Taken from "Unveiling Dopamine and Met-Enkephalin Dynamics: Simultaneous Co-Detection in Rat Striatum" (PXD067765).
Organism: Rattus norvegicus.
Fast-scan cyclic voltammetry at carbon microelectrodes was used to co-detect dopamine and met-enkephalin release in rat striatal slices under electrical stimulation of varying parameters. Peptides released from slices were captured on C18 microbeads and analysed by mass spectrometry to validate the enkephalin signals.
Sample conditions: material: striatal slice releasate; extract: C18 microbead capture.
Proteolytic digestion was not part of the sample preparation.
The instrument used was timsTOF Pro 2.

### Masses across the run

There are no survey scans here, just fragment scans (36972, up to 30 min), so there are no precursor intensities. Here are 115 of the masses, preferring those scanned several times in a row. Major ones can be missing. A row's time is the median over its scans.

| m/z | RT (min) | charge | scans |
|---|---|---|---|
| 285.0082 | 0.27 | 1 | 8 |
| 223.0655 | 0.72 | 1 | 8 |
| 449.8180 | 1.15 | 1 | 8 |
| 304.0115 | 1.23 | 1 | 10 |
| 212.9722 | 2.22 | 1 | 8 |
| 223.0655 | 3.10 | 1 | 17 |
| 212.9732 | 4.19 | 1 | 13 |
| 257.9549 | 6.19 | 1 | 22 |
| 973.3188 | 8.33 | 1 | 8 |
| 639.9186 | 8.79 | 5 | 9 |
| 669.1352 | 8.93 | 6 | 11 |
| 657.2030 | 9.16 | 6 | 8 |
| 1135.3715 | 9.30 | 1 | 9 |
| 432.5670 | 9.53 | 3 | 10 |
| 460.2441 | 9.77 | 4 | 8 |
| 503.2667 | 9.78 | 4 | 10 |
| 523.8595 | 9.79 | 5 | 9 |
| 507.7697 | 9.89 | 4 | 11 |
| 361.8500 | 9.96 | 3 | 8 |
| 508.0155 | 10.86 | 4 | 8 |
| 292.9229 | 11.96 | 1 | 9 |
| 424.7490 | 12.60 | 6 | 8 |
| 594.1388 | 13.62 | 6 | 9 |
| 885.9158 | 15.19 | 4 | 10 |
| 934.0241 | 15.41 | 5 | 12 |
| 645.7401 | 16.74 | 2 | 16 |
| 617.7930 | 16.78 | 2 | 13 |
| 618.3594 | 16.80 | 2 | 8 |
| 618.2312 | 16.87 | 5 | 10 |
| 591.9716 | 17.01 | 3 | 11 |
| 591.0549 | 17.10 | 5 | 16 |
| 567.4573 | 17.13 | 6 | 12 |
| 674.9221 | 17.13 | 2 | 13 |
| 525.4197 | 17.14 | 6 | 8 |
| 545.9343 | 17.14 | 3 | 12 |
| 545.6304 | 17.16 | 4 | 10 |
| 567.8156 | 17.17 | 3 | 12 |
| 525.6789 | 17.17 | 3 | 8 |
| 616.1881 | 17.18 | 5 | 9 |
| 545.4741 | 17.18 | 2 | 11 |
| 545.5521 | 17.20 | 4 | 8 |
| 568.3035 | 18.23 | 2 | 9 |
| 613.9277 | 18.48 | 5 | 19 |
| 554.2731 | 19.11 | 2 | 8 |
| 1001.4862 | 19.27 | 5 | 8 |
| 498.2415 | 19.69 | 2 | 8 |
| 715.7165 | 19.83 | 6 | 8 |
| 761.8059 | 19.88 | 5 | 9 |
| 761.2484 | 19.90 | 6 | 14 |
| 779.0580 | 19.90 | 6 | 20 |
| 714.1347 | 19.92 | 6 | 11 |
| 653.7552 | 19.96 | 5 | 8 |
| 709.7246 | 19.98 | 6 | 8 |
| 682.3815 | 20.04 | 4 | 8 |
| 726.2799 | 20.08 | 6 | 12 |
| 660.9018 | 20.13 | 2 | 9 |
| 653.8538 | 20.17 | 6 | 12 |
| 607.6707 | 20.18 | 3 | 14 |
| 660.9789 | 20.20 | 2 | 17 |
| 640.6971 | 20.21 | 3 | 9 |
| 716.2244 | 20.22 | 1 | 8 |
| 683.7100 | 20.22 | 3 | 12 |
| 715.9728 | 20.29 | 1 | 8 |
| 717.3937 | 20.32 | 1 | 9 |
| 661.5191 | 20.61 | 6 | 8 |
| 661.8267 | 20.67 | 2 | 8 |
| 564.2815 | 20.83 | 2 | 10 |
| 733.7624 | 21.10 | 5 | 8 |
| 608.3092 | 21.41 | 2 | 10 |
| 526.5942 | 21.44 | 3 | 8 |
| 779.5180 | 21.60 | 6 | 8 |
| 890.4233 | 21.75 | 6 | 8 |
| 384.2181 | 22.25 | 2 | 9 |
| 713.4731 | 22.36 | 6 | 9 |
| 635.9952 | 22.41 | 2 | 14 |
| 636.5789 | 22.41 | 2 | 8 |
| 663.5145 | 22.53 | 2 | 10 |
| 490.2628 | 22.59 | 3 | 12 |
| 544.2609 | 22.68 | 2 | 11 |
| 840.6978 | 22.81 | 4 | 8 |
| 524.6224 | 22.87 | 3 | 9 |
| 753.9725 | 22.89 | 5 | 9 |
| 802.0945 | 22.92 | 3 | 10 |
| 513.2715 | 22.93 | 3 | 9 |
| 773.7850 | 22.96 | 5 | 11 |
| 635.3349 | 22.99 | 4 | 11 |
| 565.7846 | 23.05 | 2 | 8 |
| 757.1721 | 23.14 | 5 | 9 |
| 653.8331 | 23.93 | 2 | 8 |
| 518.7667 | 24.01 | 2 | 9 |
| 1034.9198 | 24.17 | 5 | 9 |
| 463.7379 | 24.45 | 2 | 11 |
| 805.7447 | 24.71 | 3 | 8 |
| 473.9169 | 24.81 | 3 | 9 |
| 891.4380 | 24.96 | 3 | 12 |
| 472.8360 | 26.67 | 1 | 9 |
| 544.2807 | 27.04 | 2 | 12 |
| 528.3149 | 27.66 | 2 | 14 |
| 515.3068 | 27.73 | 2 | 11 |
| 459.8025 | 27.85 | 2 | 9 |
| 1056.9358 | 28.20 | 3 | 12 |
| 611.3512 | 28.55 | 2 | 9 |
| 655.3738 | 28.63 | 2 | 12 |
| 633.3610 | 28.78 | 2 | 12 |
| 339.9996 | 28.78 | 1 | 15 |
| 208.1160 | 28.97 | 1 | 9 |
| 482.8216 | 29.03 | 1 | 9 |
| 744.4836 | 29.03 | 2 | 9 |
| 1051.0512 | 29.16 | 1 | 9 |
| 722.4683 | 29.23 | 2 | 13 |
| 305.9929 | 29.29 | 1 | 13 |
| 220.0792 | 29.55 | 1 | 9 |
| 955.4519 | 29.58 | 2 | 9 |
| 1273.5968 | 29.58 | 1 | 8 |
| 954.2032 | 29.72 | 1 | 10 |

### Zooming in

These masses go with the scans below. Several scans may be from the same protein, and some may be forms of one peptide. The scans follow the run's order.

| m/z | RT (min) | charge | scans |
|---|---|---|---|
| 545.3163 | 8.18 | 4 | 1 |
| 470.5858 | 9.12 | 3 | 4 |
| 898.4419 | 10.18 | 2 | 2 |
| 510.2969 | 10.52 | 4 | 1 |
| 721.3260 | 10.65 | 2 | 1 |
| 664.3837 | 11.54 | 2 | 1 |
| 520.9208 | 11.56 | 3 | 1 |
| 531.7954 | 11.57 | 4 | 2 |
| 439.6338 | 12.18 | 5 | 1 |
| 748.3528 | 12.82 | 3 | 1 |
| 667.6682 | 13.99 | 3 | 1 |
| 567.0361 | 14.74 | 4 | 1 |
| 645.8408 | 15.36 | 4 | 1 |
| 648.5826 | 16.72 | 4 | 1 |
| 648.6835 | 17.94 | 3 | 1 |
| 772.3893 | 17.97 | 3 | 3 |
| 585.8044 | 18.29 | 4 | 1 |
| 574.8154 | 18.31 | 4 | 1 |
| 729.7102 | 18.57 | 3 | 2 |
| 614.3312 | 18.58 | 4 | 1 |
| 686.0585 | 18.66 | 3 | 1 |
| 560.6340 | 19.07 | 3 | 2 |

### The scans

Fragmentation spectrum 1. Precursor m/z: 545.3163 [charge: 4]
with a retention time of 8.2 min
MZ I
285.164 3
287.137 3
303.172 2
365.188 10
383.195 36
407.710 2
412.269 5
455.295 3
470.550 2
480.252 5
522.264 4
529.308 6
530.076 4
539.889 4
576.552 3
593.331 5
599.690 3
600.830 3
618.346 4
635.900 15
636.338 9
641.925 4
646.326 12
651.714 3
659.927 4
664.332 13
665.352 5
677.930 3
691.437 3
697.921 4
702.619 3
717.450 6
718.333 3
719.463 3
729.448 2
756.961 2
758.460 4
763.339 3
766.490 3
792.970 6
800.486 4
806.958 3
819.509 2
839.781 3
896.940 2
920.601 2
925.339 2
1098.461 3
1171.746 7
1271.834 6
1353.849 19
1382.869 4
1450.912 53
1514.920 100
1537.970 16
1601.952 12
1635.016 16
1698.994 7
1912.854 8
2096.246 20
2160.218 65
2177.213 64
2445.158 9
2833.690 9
Marked peaks:
ion	m/z
y9	1171.746
y10(2+)	635.900
y12	1514.920
y13	1601.952
y14	1698.994
b3	383.195
b4	480.252
b6	664.332
y11-CH4SO	1353.849
y12-CH4SO	1450.912
y13-NH3(2+)	792.970
y14-CH4SO	1635.016
b3-H2O	365.188
b6-H2O	646.326
a6	636.338
p-CH4SO(4+)	529.308
Suggested sequence: REPPPSPM[Oxidation]VKKQRRKKLS [probable]
From: Arf-GAP with GTPase, ANK repeat and PH domain-containing protein 2 (Agap2, Q8CGU4)

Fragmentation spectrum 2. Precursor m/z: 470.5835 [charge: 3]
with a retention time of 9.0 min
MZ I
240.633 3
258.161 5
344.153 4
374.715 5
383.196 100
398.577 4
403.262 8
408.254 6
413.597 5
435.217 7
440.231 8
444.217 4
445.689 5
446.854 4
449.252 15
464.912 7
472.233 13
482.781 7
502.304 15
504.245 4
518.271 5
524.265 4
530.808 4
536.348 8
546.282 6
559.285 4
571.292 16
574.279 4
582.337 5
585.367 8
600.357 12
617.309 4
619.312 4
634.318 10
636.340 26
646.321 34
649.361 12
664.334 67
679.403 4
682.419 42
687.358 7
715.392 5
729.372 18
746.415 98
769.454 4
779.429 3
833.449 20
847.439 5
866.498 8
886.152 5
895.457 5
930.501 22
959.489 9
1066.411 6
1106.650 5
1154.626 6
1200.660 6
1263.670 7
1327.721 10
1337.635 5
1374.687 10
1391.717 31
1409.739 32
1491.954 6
Against scan 1, the neutral mass is about 768.51 Da lighter. The peaks in common include that scan's b3 and b6. Moved by the same mass: scan 1's y12 to 746.415 (y6 here), y13 to 833.449 (y7 here), y14 to 930.501 (y8 here).
Marked peaks:
ion	m/z
y3	403.262
y5	649.361
y6	746.415
y7	833.449
y8	930.501
b3	383.196
b4(2+)	240.633
b6	664.334
b9(2+)	504.245
b11	1263.670
y5-CH4SO	585.367
y6-CH4SO	682.419
y6-NH3	729.372
y7-CH4SO	769.454
y8-CH4SO	866.498
b5-H2O	559.285
b6-H2O	646.321
a6	636.340
p-CH4SO(3+)	449.252
p-NH3(3+)	464.912
p	1409.739
Suggested sequence: REPPPSPM[Oxidation]VKKQ [confident]
From: Arf-GAP with GTPase, ANK repeat and PH domain-containing protein 2 (Agap2, Q8CGU4)

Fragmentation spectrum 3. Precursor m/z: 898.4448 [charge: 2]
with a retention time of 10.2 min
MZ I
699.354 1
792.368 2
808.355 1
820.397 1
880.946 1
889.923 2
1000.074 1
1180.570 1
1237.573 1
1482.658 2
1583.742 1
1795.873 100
Marked peaks:
ion	m/z
y7	820.397
y11	1180.570
y12	1237.573
y15	1482.658
y16	1583.742
y16(2+)	792.368
b8-H2O	699.354
p-NH3(2+)	889.923
p	1795.873
Suggested sequence: IVTSSAGTGTTEDTEAKK [probable]
From: SAP domain-containing ribonucleoprotein (Sarnp, Q498U4)

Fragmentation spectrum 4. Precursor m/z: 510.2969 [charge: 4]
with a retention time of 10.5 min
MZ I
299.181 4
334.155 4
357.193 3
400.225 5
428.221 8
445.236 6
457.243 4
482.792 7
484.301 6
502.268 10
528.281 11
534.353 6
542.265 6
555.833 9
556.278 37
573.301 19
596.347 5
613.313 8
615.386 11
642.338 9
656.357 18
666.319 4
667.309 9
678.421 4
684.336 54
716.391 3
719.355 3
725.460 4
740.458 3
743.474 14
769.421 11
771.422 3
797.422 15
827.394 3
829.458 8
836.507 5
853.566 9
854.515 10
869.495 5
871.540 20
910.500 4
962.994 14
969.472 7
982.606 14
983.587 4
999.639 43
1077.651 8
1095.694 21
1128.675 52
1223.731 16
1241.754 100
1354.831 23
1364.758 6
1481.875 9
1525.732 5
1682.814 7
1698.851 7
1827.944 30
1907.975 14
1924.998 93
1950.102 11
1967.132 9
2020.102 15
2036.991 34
Marked peaks:
ion	m/z
y5	615.386
y6	743.474
y7	871.540
y8	999.639
y9	1128.675
y10	1241.754
y11	1354.831
y16	1967.132
b3	299.181
b4	428.221
b5	556.278
b6	684.336
b7	797.422
b8	910.500
y7-NH3	854.515
y8-NH3	982.606
y9-H2O(2+)	555.833
y10-H2O	1223.731
y16-NH3	1950.102
b6-H2O	666.319
b6-NH3	667.309
b6-NH3(2+)	334.155
a4	400.225
a5	528.281
a7	769.421
int(ILEK)	484.301
int(REQQ)	542.265
Suggested sequence: AAREQQILEKQKRAKLQ [confident]
From: MAP7 domain-containing protein 2 (Map7d2, D4A4L4)

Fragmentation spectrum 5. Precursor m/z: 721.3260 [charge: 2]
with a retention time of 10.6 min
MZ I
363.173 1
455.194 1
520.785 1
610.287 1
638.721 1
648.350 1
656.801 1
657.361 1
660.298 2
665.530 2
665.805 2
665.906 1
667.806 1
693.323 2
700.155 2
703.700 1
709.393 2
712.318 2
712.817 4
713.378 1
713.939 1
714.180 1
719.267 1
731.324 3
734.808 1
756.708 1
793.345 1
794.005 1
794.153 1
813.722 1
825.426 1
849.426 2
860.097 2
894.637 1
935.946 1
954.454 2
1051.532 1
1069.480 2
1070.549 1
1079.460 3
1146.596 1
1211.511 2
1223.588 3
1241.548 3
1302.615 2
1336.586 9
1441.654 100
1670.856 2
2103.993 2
Marked peaks:
ion	m/z
y3	363.173
y8	954.454
y9	1069.480
y11	1241.548
b7	731.324
b10	1079.460
b12	1336.586
y6-H2O	693.323
y7-H2O	849.426
b12-NH3(2+)	660.298
p-H2O(2+)	712.318
p-NH3(2+)	712.817
p	1441.654
Suggested sequence: [Acetyl]-ASATDSRYGQKES [confident]
From: Ras-related protein Rab-3A (Rab3a, P63012)

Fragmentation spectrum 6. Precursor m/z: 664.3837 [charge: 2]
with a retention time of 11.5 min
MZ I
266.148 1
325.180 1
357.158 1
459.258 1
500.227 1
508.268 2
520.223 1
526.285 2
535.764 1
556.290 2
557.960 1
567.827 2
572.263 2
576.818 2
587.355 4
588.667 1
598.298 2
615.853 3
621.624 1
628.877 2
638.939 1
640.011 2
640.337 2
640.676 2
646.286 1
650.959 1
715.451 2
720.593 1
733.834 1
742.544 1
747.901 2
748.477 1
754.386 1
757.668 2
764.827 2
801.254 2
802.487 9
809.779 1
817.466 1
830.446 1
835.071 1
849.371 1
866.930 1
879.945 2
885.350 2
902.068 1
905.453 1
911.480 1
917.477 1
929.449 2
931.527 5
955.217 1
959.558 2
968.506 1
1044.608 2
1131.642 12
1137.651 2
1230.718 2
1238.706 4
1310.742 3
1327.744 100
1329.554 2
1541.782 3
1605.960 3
Marked peaks:
ion	m/z
y5	459.258
y6	587.355
y7	715.451
y8	802.487
y9	931.527
y10	1044.608
y11	1131.642
y12	1230.718
y12(2+)	615.853
b5	526.285
b12	1238.706
b3-H2O	266.148
b5-H2O	508.268
p	1327.744
Suggested sequence: PVSLESKKAARAA [confident]
From: SAP domain-containing ribonucleoprotein (Sarnp, Q498U4)

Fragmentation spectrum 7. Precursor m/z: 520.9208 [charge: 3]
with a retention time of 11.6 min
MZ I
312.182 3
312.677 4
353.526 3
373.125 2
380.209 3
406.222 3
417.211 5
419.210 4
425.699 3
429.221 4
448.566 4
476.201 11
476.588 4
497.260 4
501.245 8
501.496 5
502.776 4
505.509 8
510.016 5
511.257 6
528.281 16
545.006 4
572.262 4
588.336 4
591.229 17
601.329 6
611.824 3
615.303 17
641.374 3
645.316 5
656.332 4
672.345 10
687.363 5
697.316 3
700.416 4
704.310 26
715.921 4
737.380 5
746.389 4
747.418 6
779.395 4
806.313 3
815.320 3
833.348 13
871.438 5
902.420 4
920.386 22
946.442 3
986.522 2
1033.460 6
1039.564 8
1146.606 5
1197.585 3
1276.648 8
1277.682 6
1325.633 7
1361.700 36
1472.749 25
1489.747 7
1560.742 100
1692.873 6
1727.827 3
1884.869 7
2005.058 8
Marked peaks:
ion	m/z
y4	476.201
y5	591.229
y6	704.310
y7	833.348
y8	920.386
y9	1033.460
y11(2+)	645.316
b4	528.281
b5	641.374
b7(2+)	429.221
b4-NH3	511.257
b5-H2O(2+)	312.182
b5-NH3(2+)	312.677
p	1560.742
Suggested sequence: RDQKLSELDDRAD [confident]
From: Vesicle-associated membrane protein 2 (Vamp2, P63045) (or a close relative)

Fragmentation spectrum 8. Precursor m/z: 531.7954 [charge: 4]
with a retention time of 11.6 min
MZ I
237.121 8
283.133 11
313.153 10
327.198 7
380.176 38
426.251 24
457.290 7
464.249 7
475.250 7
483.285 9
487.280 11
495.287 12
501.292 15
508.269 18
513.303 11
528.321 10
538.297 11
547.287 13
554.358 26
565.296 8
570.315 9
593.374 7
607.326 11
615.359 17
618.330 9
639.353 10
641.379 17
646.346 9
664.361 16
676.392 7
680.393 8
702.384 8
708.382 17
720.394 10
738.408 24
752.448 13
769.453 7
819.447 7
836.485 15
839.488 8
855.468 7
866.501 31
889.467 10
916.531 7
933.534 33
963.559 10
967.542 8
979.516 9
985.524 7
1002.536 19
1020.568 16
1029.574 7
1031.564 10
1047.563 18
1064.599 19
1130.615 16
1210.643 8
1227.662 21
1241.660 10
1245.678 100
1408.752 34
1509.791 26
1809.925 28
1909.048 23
Marked peaks:
ion	m/z
y2	283.133
y3	380.176
y4	508.269
y5	607.326
y6	708.382
y7	836.485
y8	933.534
y9	1020.568
y11	1245.678
y12	1408.752
y13	1509.791
y14(2+)	819.447
y15(3+)	570.315
y16	1809.925
y17	1909.048
b5	487.280
b6	615.359
y8-NH3	916.531
y9-H2O	1002.536
y10-H2O	1130.615
y11-H2O	1227.662
b18-NH3(2+)	963.559
int(PQS)	313.153
int(PKT)	327.198
int(AKTY)	464.249
int(PQSPK)	538.297
int(PKTVK)	554.358
Suggested sequence: SKVTAKTYPQSPKTVKPTY [confident]
From: MAP7 domain-containing protein 2 (Map7d2, D4A4L4)

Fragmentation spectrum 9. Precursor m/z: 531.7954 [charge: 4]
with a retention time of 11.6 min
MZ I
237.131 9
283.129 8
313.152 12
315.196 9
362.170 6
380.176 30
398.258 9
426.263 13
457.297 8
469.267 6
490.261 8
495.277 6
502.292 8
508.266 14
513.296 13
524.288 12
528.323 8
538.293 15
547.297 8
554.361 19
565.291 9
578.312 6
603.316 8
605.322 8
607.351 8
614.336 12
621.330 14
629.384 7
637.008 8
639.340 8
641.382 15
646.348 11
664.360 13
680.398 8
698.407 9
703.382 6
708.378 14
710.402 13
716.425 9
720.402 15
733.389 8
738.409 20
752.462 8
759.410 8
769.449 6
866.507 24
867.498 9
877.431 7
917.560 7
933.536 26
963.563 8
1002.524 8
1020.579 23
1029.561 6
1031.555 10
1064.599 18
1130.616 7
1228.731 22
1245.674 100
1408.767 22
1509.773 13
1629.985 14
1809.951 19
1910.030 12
Same precursor as scan 8 and at about the same time. Recurring here: scan 8's y4, y6, y8, y9, y11, y12, y13 and y16.
Marked peaks:
ion	m/z
y2	283.129
y3	380.176
y4	508.266
y5	607.351
y6	708.378
y8	933.536
y9	1020.579
y11	1245.674
y12	1408.767
y13	1509.773
y16	1809.951
y17(3+)	637.008
b3	315.196
b7	716.425
b14(2+)	759.410
y3-H2O	362.170
y4-H2O	490.261
y9-H2O	1002.524
y9-NH3(2+)	502.292
y10-H2O	1130.616
y11-H2O(2+)	614.336
b5-H2O	469.267
b7-H2O	698.407
b18-NH3(2+)	963.563
int(PQS)	313.152
int(PKTV)	426.263
int(PQSPK)	538.293
int(PKTVK)	554.361
int(PQSPKT)	639.340
Suggested sequence: SKVTAKTYPQSPKTVKPTY [confident]
From: MAP7 domain-containing protein 2 (Map7d2, D4A4L4)

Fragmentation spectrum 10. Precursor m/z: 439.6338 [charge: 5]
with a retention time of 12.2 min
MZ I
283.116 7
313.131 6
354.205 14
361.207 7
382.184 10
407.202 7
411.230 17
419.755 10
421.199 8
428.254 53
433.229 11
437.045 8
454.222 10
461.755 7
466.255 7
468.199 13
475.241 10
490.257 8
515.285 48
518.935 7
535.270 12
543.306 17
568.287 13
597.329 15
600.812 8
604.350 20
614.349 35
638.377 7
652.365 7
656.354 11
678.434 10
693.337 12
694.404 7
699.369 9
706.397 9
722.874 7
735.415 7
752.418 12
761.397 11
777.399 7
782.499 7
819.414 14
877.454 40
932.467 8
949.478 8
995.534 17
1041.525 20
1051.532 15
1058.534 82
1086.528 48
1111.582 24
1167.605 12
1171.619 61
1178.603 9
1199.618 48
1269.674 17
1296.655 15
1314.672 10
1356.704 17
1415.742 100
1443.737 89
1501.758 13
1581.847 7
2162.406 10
Marked peaks:
ion	m/z
y4	428.254
y5	515.285
y6	614.349
y9	995.534
b7	949.478
b7(2+)	475.241
b8	1086.528
b9	1199.618
b10	1296.655
b11	1443.737
b15(2+)	932.467
y4-NH3	411.230
y6-NH3	597.329
y12-H2O	1356.704
b8-NH3(2+)	535.270
a8	1058.534
a9	1171.619
a11	1415.742
int(PFH)	382.184
int(PFHVS)	568.287
Suggested sequence: SYKREREHIPFHVSPGVR [confident]
From: Microtubule-associated protein 7 (Map7, A0ABK0L9L9)

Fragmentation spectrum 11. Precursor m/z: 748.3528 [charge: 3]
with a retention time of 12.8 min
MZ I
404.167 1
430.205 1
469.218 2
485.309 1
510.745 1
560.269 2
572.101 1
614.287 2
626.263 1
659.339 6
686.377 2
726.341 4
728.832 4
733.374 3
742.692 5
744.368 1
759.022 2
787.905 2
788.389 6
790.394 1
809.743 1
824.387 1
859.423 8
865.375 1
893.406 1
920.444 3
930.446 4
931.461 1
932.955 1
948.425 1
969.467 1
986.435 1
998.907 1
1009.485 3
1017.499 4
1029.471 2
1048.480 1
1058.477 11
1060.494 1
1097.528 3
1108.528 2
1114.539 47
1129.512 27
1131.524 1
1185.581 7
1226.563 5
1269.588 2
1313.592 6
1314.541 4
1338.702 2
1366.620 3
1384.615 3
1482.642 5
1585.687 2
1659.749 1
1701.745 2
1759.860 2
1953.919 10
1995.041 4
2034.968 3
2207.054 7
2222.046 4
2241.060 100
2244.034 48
Marked peaks:
ion	m/z
y4	404.167
y5	560.269
y6	659.339
y7	788.389
y8	859.423
y8(2+)	430.205
y9	930.446
y10	1017.499
y11	1114.539
y12	1185.581
y20(2+)	1029.471
b10	1058.477
b11	1129.512
b12	1226.563
b13	1313.592
b14	1384.615
b18(2+)	920.444
b19	1953.919
y11-NH3	1097.528
b14-H2O	1366.620
b21-H2O(2+)	1060.494
p-NH3(3+)	742.692
y9+i	931.461
Suggested sequence: GKPEPM[Oxidation]SSVEAPSAAEVRNPSS [confident]
From: G protein-regulated inducer of neurite outgrowth 1 (Gprin1, A0A8I6AJM0)

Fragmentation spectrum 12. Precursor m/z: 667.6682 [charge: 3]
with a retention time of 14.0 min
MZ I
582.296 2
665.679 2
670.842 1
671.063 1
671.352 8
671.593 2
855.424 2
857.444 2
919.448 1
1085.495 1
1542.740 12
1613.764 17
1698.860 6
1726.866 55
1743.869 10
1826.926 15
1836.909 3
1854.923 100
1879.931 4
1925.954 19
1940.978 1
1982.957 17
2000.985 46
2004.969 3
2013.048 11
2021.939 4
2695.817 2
Marked peaks:
ion	m/z
b7	857.444
b13	1542.740
b14	1613.764
b15	1726.866
b16	1854.923
b17	1925.954
b15-NH3(2+)	855.424
b16-H2O	1836.909
b16-NH3(2+)	919.448
a15	1698.860
a16	1826.926
p	2000.985
Suggested sequence: RDQKLSELDDRADALQAG [probable]
From: Vesicle-associated membrane protein 2 (Vamp2, P63045) (or a close relative)

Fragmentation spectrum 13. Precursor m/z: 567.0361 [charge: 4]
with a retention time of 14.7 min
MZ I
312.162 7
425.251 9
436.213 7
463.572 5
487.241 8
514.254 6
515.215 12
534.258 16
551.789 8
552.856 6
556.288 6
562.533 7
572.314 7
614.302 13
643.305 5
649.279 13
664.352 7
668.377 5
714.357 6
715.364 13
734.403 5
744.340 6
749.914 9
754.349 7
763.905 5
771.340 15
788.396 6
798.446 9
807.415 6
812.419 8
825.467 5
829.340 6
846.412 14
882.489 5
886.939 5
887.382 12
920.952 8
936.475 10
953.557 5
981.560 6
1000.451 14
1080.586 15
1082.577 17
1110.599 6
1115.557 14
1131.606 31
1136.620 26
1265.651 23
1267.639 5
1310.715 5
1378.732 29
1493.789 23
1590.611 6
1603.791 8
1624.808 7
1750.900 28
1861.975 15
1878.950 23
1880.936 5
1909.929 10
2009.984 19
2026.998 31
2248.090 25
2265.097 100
Marked peaks:
ion	m/z
y3	312.162
y4	425.251
y5	572.314
y10	1136.620
y11	1265.651
y12	1378.732
y13	1493.789
y15	1750.900
y17	2026.998
y18(2+)	1082.577
b4	515.215
b5	643.305
b7	887.382
b8	1000.451
b15(2+)	920.952
b15(3+)	614.302
y16-H2O	1861.975
y17-NH3	2009.984
b6-H2O	754.349
p-H2O(4+)	562.533
p	2265.097
Suggested sequence: THFEKEDLEGHRTLFIGVH [confident]
From: Sodium-driven chloride bicarbonate exchanger (Slc4a10, Q80ZA5)

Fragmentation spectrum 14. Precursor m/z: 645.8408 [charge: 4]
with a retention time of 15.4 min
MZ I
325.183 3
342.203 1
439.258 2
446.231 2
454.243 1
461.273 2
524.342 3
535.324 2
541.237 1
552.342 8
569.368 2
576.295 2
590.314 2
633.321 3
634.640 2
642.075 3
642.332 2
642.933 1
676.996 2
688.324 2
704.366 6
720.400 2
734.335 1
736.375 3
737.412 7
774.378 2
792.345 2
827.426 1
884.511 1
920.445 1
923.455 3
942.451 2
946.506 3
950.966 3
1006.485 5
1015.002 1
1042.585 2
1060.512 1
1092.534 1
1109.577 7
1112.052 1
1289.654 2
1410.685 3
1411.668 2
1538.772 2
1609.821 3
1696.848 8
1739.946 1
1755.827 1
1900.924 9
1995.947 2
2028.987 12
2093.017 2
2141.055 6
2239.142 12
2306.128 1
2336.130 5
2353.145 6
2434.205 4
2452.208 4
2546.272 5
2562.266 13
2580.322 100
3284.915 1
Marked peaks:
ion	m/z
y3	461.273
y4	590.314
y5	704.366
y7	946.506
y8	1109.577
y10	1410.685
y11	1538.772
y12	1609.821
y13	1696.848
y15	1900.924
y15(2+)	950.966
y16	2028.987
y16(2+)	1015.002
y16(3+)	676.996
y18	2239.142
y19	2353.145
y20	2452.208
b3	342.203
b4	439.258
b5	552.342
b7	737.412
b8	884.511
b10	1042.585
b13(2+)	736.375
b18(2+)	1060.512
b19	2306.128
b20	2434.205
y8-NH3	1092.534
y15-NH3(2+)	942.451
y16-NH3(2+)	1006.485
y19-NH3	2336.130
b3-NH3	325.183
b5-NH3	535.324
b7-NH3	720.400
p	2580.322
int(IQGF)	446.231
y10+i	1411.668
Suggested sequence: KVNPIQGFSAKWDYNKNEWKK [confident]
From: Cytochrome c oxidase subunit 4 isoform 1, mitochondrial (Cox4i1, P10888)

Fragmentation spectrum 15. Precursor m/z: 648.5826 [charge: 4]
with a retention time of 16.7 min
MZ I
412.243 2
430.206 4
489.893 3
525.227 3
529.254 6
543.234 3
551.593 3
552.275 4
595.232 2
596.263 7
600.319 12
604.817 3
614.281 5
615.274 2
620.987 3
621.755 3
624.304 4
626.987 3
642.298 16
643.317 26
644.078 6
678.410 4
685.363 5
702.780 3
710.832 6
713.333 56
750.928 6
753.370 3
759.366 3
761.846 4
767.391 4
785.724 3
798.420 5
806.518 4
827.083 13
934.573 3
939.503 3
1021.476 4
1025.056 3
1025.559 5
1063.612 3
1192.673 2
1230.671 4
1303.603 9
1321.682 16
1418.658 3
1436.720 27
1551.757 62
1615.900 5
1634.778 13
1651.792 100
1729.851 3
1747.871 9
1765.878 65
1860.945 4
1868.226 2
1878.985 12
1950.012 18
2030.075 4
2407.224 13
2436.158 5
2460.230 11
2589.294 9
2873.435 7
Marked peaks:
ion	m/z
y5	678.410
y6	806.518
y7	934.573
y8	1063.612
y9	1192.673
y10	1321.682
y11	1436.720
y12	1551.757
y13(3+)	551.593
y14	1765.878
y15	1878.985
y15(3+)	626.987
y16	1950.012
y17(2+)	1025.056
y20	2407.224
b5	543.234
b6	642.298
b7	713.333
b9	939.503
b21	2460.230
y11-H2O	1418.658
y12-H2O(2+)	767.391
y13-H2O	1634.778
y14-H2O	1747.871
y15-H2O	1860.945
y21-H2O(2+)	1230.671
b5-H2O	525.227
b6-H2O	624.304
p-H2O(4+)	644.078
y17(2+)+i	1025.559
Suggested sequence: [Acetyl]-AADDKVAILTDDEEEQKRKYVL [confident]
From: Major facilitator superfamily domain-containing protein 6 (Mfsd6, A6INV8)

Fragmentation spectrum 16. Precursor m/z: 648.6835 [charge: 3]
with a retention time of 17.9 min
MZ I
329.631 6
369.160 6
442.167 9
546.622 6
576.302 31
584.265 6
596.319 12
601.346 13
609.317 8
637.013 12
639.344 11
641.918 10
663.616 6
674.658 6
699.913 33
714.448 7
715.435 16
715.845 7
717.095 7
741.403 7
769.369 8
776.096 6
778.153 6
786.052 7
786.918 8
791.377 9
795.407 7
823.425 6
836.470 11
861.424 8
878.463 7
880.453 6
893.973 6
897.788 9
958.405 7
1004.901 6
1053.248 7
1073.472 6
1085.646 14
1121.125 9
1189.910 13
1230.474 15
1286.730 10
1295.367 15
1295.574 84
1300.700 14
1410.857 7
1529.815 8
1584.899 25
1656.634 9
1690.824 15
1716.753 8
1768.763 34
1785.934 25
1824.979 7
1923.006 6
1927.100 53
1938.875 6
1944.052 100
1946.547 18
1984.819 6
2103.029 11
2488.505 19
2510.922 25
Marked peaks:
ion	m/z
y5	601.346
y6	714.448
y9	1085.646
y12(2+)	699.913
y13	1584.899
y14(2+)	836.470
y15	1785.934
p	1944.052
Suggested sequence: SANSWLAEKKDIAERLL [probable]
From: SBF1/SBF2 domain-containing protein (6430548M08Rikl, A6IZL7)

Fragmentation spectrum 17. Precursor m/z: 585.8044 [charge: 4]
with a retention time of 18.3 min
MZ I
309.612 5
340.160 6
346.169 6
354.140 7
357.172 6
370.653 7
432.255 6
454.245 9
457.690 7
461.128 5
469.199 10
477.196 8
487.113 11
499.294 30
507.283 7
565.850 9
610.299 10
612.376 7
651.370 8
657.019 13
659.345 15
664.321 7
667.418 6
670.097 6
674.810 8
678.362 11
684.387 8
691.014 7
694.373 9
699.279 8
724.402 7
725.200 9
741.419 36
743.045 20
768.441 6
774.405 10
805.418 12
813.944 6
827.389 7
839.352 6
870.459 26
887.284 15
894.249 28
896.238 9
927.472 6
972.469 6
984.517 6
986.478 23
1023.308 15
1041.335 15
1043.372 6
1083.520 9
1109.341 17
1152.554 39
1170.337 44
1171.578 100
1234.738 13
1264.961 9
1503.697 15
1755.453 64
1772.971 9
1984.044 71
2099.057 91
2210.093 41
Marked peaks:
ion	m/z
y5	499.294
y6	612.376
y7	741.419
y8	870.459
y12(2+)	694.373
y17	1984.044
y18	2099.057
y19(3+)	743.045
b3	357.172
y7-NH3	724.402
y19-NH3	2210.093
Suggested sequence: LQDPDVREFLEKEELPRAVG [confident]
From: Sorting nexin-1 (Snx1, Q99N27)

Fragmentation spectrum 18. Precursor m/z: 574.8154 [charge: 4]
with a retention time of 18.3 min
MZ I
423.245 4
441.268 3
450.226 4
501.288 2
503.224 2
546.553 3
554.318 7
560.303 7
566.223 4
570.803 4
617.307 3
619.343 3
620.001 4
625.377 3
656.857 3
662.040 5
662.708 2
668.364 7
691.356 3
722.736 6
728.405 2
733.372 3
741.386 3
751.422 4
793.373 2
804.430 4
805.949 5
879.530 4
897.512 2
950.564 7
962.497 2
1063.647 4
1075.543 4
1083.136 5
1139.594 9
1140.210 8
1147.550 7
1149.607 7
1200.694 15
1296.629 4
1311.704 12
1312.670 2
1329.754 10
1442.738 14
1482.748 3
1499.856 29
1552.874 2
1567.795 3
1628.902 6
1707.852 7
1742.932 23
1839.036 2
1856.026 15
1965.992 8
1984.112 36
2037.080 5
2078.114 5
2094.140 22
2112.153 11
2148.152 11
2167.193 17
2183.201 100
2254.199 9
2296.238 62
Marked peaks:
ion	m/z
y3	423.245
y6	751.422
y7	879.530
y8	950.564
y9	1063.647
y10	1200.694
y11	1329.754
y13	1499.856
y14	1628.902
y15	1742.932
y16	1856.026
y16(3+)	619.343
y17	1984.112
y17(3+)	662.040
y18	2112.153
y19	2183.201
y19(3+)	728.405
y19(4+)	546.553
b5	554.318
b6	668.364
b11(2+)	617.307
b18	2037.080
b19(2+)	1075.543
y11-H2O	1311.704
y11-NH3	1312.670
y11-NH3(2+)	656.857
y14-H2O(2+)	805.949
y16-NH3	1839.036
y18-H2O	2094.140
y19-H2O(2+)	1083.136
p	2296.238
Suggested sequence: [Acetyl]-AAQKINEGLEHLAKAEKYLK [confident]
From: Gamma-soluble NSF attachment protein (Napg, A6IXL2)

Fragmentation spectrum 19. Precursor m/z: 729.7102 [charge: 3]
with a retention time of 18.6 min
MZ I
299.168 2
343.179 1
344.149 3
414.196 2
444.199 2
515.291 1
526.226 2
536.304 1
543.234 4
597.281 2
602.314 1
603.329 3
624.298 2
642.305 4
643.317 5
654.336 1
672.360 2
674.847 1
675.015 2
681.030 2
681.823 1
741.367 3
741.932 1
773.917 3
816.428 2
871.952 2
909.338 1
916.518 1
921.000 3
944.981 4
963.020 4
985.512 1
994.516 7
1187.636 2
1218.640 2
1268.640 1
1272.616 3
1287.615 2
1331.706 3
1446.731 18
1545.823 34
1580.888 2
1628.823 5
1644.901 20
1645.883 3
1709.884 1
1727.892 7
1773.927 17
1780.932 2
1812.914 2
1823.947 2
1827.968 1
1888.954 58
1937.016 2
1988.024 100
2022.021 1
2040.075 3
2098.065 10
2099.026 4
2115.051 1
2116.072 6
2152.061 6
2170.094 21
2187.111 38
Marked peaks:
ion	m/z
y5	603.329
y7	816.428
y9(2+)	536.304
y10	1218.640
y11	1331.706
y12	1446.731
y13	1545.823
y14	1644.901
y15	1773.927
y16	1888.954
y16(2+)	944.981
y17	1988.024
y17(2+)	994.516
y18	2116.072
b3	299.168
b4	414.196
b5	543.234
b6	642.305
b7	741.367
b11	1272.616
b18	2040.075
y14-CH4SO	1580.888
y17-H2O(2+)	985.512
y18-H2O	2098.065
y18-NH3	2099.026
b6-H2O	624.298
b18-H2O	2022.021
p	2187.111
y14+i	1645.883
Suggested sequence: AQVDEVVDIM[Oxidation]RVNVDKVLE [confident]
From: Vesicle-associated membrane protein 2 (Vamp2, P63045)

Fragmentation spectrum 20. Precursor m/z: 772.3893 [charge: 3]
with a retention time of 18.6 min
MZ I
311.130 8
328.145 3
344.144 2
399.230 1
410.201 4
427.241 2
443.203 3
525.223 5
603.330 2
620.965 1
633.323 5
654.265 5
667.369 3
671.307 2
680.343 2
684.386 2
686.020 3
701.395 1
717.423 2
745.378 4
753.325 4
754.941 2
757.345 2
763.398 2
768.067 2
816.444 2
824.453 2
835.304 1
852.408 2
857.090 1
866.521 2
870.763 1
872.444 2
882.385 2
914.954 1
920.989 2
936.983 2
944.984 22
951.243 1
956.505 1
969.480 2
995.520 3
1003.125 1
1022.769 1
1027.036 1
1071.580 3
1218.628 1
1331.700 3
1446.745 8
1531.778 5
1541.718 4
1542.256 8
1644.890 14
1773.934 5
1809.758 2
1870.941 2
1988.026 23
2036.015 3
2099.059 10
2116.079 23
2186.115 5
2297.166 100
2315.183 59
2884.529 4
Against scan 19, the neutral mass is about 128.04 Da heavier. Shared peaks include that scan's y7, y10, y12, y14, y15, y16(2+), y17 and y18.
Marked peaks:
ion	m/z
y5	603.330
y7	816.444
y10	1218.628
y12	1446.745
y14	1644.890
y15	1773.934
y16(2+)	944.984
y17	1988.026
y18	2116.079
b6	671.307
y6-H2O	684.386
y16-H2O	1870.941
y18-NH3	2099.059
b3-NH3	311.130
b4-NH3	410.201
b5-NH3	525.223
b6-NH3	654.265
b7-NH3	753.325
b8-NH3	852.408
b17-H2O(2+)	969.480
p	2315.183
int(VDE)	344.144
Suggested sequence: QAQVDEVVDIM[Oxidation]RVNVDKVLE [confident]
From: Vesicle-associated membrane protein 2 (Vamp2, P63045)

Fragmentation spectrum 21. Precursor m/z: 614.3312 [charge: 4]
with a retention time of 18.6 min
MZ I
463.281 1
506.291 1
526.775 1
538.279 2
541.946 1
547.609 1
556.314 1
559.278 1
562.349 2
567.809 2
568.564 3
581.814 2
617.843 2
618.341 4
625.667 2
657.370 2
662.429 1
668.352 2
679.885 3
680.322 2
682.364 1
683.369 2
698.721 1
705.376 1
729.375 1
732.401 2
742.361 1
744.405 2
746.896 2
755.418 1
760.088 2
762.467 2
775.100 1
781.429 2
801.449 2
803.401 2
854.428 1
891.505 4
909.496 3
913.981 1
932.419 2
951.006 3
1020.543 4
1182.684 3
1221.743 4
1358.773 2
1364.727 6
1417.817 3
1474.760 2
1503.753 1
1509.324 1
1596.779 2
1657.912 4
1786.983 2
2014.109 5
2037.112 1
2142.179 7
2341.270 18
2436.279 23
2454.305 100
Relative to scan 18, this peptide measures about 158.06 Da heavier. Recurring here: scan 18's b6 and b18. Moved by the same mass: that scan's y6 to 909.496 (y8 here), y10 to 1358.773 (y12 here), y13 to 1657.912 (y15 here), y14 to 1786.983 (y16 here), y16 to 2014.109 (y18 here).
Marked peaks:
ion	m/z
y8	909.496
y11	1221.743
y12	1358.773
y12(2+)	679.885
y13(2+)	744.405
y15	1657.912
y16	1786.983
y17(2+)	951.006
y18	2014.109
y19	2142.179
y21	2341.270
b6	668.352
b8	854.428
b18	2037.112
b20(3+)	760.088
y8-H2O	891.505
y9-NH3	1020.543
p	2454.305
int(YLKT)	506.291
Suggested sequence: [Acetyl]-AAQKINEGLEHLAKAEKYLKTG [confident]
From: Gamma-soluble NSF attachment protein (Napg, A6IXL2)

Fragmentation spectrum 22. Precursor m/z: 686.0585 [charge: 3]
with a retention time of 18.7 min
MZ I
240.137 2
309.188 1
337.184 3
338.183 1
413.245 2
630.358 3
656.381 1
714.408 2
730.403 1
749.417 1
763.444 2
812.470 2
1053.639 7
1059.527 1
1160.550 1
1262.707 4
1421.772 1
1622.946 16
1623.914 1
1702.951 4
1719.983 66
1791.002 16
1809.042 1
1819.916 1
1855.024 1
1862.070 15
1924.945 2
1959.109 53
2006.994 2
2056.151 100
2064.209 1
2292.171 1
Marked peaks:
ion	m/z
y10	1053.639
y14(2+)	763.444
y15	1622.946
y16	1719.983
y17	1791.002
y18	1862.070
y19	1959.109
b4	337.184
b7	630.358
y12-NH3	1262.707
y16-NH3	1702.951
a4	309.188
p	2056.151
int(PAA)	240.137
b4+i	338.183
Suggested sequence: PPAAPPVFPEVRVRPGSVLA [probable]
From: G protein-regulated inducer of neurite outgrowth 1 (Gprin1, A0A8I6AJM0)

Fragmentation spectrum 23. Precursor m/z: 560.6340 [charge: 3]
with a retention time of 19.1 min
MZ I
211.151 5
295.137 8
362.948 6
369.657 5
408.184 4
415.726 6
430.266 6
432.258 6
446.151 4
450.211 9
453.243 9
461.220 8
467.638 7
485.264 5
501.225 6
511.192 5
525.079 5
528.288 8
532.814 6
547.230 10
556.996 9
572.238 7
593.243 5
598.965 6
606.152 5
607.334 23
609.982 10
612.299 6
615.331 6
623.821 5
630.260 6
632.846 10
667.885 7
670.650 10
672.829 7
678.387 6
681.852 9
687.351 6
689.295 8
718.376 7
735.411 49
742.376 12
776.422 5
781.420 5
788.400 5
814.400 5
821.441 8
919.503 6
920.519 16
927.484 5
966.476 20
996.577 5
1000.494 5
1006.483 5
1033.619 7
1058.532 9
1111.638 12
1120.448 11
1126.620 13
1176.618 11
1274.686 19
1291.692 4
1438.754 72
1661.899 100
Marked peaks:
ion	m/z
y6	678.387
y7	735.411
y8(2+)	432.258
y9	920.519
y10	1033.619
y12	1291.692
y13	1438.754
y14(2+)	776.422
y7-NH3	718.376
y12-NH3	1274.686
b4-NH3	501.225
b5-NH3	630.260
b6-H2O	742.376
b8-H2O	927.484
b10-H2O(2+)	528.288
Suggested sequence: QLFEELGKGAFSVVR [confident]
From: Calcium/calmodulin-dependent protein kinase type II subunit alpha (Camk2a, P11275) (or a close relative)

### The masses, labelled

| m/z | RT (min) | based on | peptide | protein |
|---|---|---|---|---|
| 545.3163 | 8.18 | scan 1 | REPPPSPM[Oxidation]VKKQRRKKLS | Agap2 |
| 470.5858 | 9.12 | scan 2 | REPPPSPM[Oxidation]VKKQ | Agap2 |
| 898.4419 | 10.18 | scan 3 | IVTSSAGTGTTEDTEAKK | Sarnp |
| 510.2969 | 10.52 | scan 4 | AAREQQILEKQKRAKLQ | Map7d2 |
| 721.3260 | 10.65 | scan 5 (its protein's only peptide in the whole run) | [Acetyl]-ASATDSRYGQKES | Rab3a (rests on one peptide) |
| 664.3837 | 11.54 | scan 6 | PVSLESKKAARAA | Sarnp |
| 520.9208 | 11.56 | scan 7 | RDQKLSELDDRAD | Vamp2 (or a close relative) |
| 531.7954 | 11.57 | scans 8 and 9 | SKVTAKTYPQSPKTVKPTY | Map7d2 |
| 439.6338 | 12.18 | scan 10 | SYKREREHIPFHVSPGVR | Map7 |
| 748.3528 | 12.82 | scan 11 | GKPEPM[Oxidation]SSVEAPSAAEVRNPSS | Gprin1 |
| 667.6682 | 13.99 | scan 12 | RDQKLSELDDRADALQAG | Vamp2 (or a close relative) |
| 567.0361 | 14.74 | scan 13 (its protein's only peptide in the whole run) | THFEKEDLEGHRTLFIGVH | Slc4a10 (rests on one peptide) |
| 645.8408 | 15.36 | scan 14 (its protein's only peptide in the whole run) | KVNPIQGFSAKWDYNKNEWKK | Cox4i1 (rests on one peptide) |
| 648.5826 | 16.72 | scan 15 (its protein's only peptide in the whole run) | [Acetyl]-AADDKVAILTDDEEEQKRKYVL | Mfsd6 (rests on one peptide) |
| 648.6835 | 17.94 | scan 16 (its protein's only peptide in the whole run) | SANSWLAEKKDIAERLL | SBF1/SBF2 domain-containing protein (A6IZL7) (rests on one peptide) |
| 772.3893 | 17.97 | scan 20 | QAQVDEVVDIM[Oxidation]RVNVDKVLE | Vamp2 |
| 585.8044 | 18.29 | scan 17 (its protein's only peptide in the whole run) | LQDPDVREFLEKEELPRAVG | Snx1 (rests on one peptide) |
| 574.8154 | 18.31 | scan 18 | [Acetyl]-AAQKINEGLEHLAKAEKYLK | Napg |
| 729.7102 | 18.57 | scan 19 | AQVDEVVDIM[Oxidation]RVNVDKVLE | Vamp2 |
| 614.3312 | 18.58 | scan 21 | [Acetyl]-AAQKINEGLEHLAKAEKYLKTG | Napg |
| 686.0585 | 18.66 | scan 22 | PPAAPPVFPEVRVRPGSVLA | Gprin1 |
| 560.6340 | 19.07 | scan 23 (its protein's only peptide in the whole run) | QLFEELGKGAFSVVR | Camk2a (or a close relative) (rests on one peptide) |

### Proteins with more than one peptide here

- Scans 1 and 2: 2 peptides of Arf-GAP with GTPase, ANK repeat and PH domain-containing protein 2 (Agap2, Q8CGU4). These scans cover residues 816-833 of its 1186 residues.
- Scans 3 and 6: 2 peptides of SAP domain-containing ribonucleoprotein (Sarnp, Q498U4). These scans cover residues 113-125 and 183-200 of its 210 residues.
- Scans 4, 8 and 9: 2 peptides of MAP7 domain-containing protein 2 (Map7d2, D4A4L4). These scans cover residues 74-90 and 320-338 of its 763 residues.
- Scans 7, 12, 19 and 20: 4 peptides of Vesicle-associated membrane protein 2 (Vamp2, P63045). These scans cover residues 36-73 of its 116 residues. 2 of the peptides could also come from a close relative.
- Scans 11 and 22: 2 peptides of G protein-regulated inducer of neurite outgrowth 1 (Gprin1, A0A8I6AJM0). These scans cover residues 75-96 and 785-804 of its 914 residues.
- Scans 18 and 21: 2 peptides of Gamma-soluble NSF attachment protein (Napg, A6IXL2). These scans cover residues 2-23 of its 312 residues.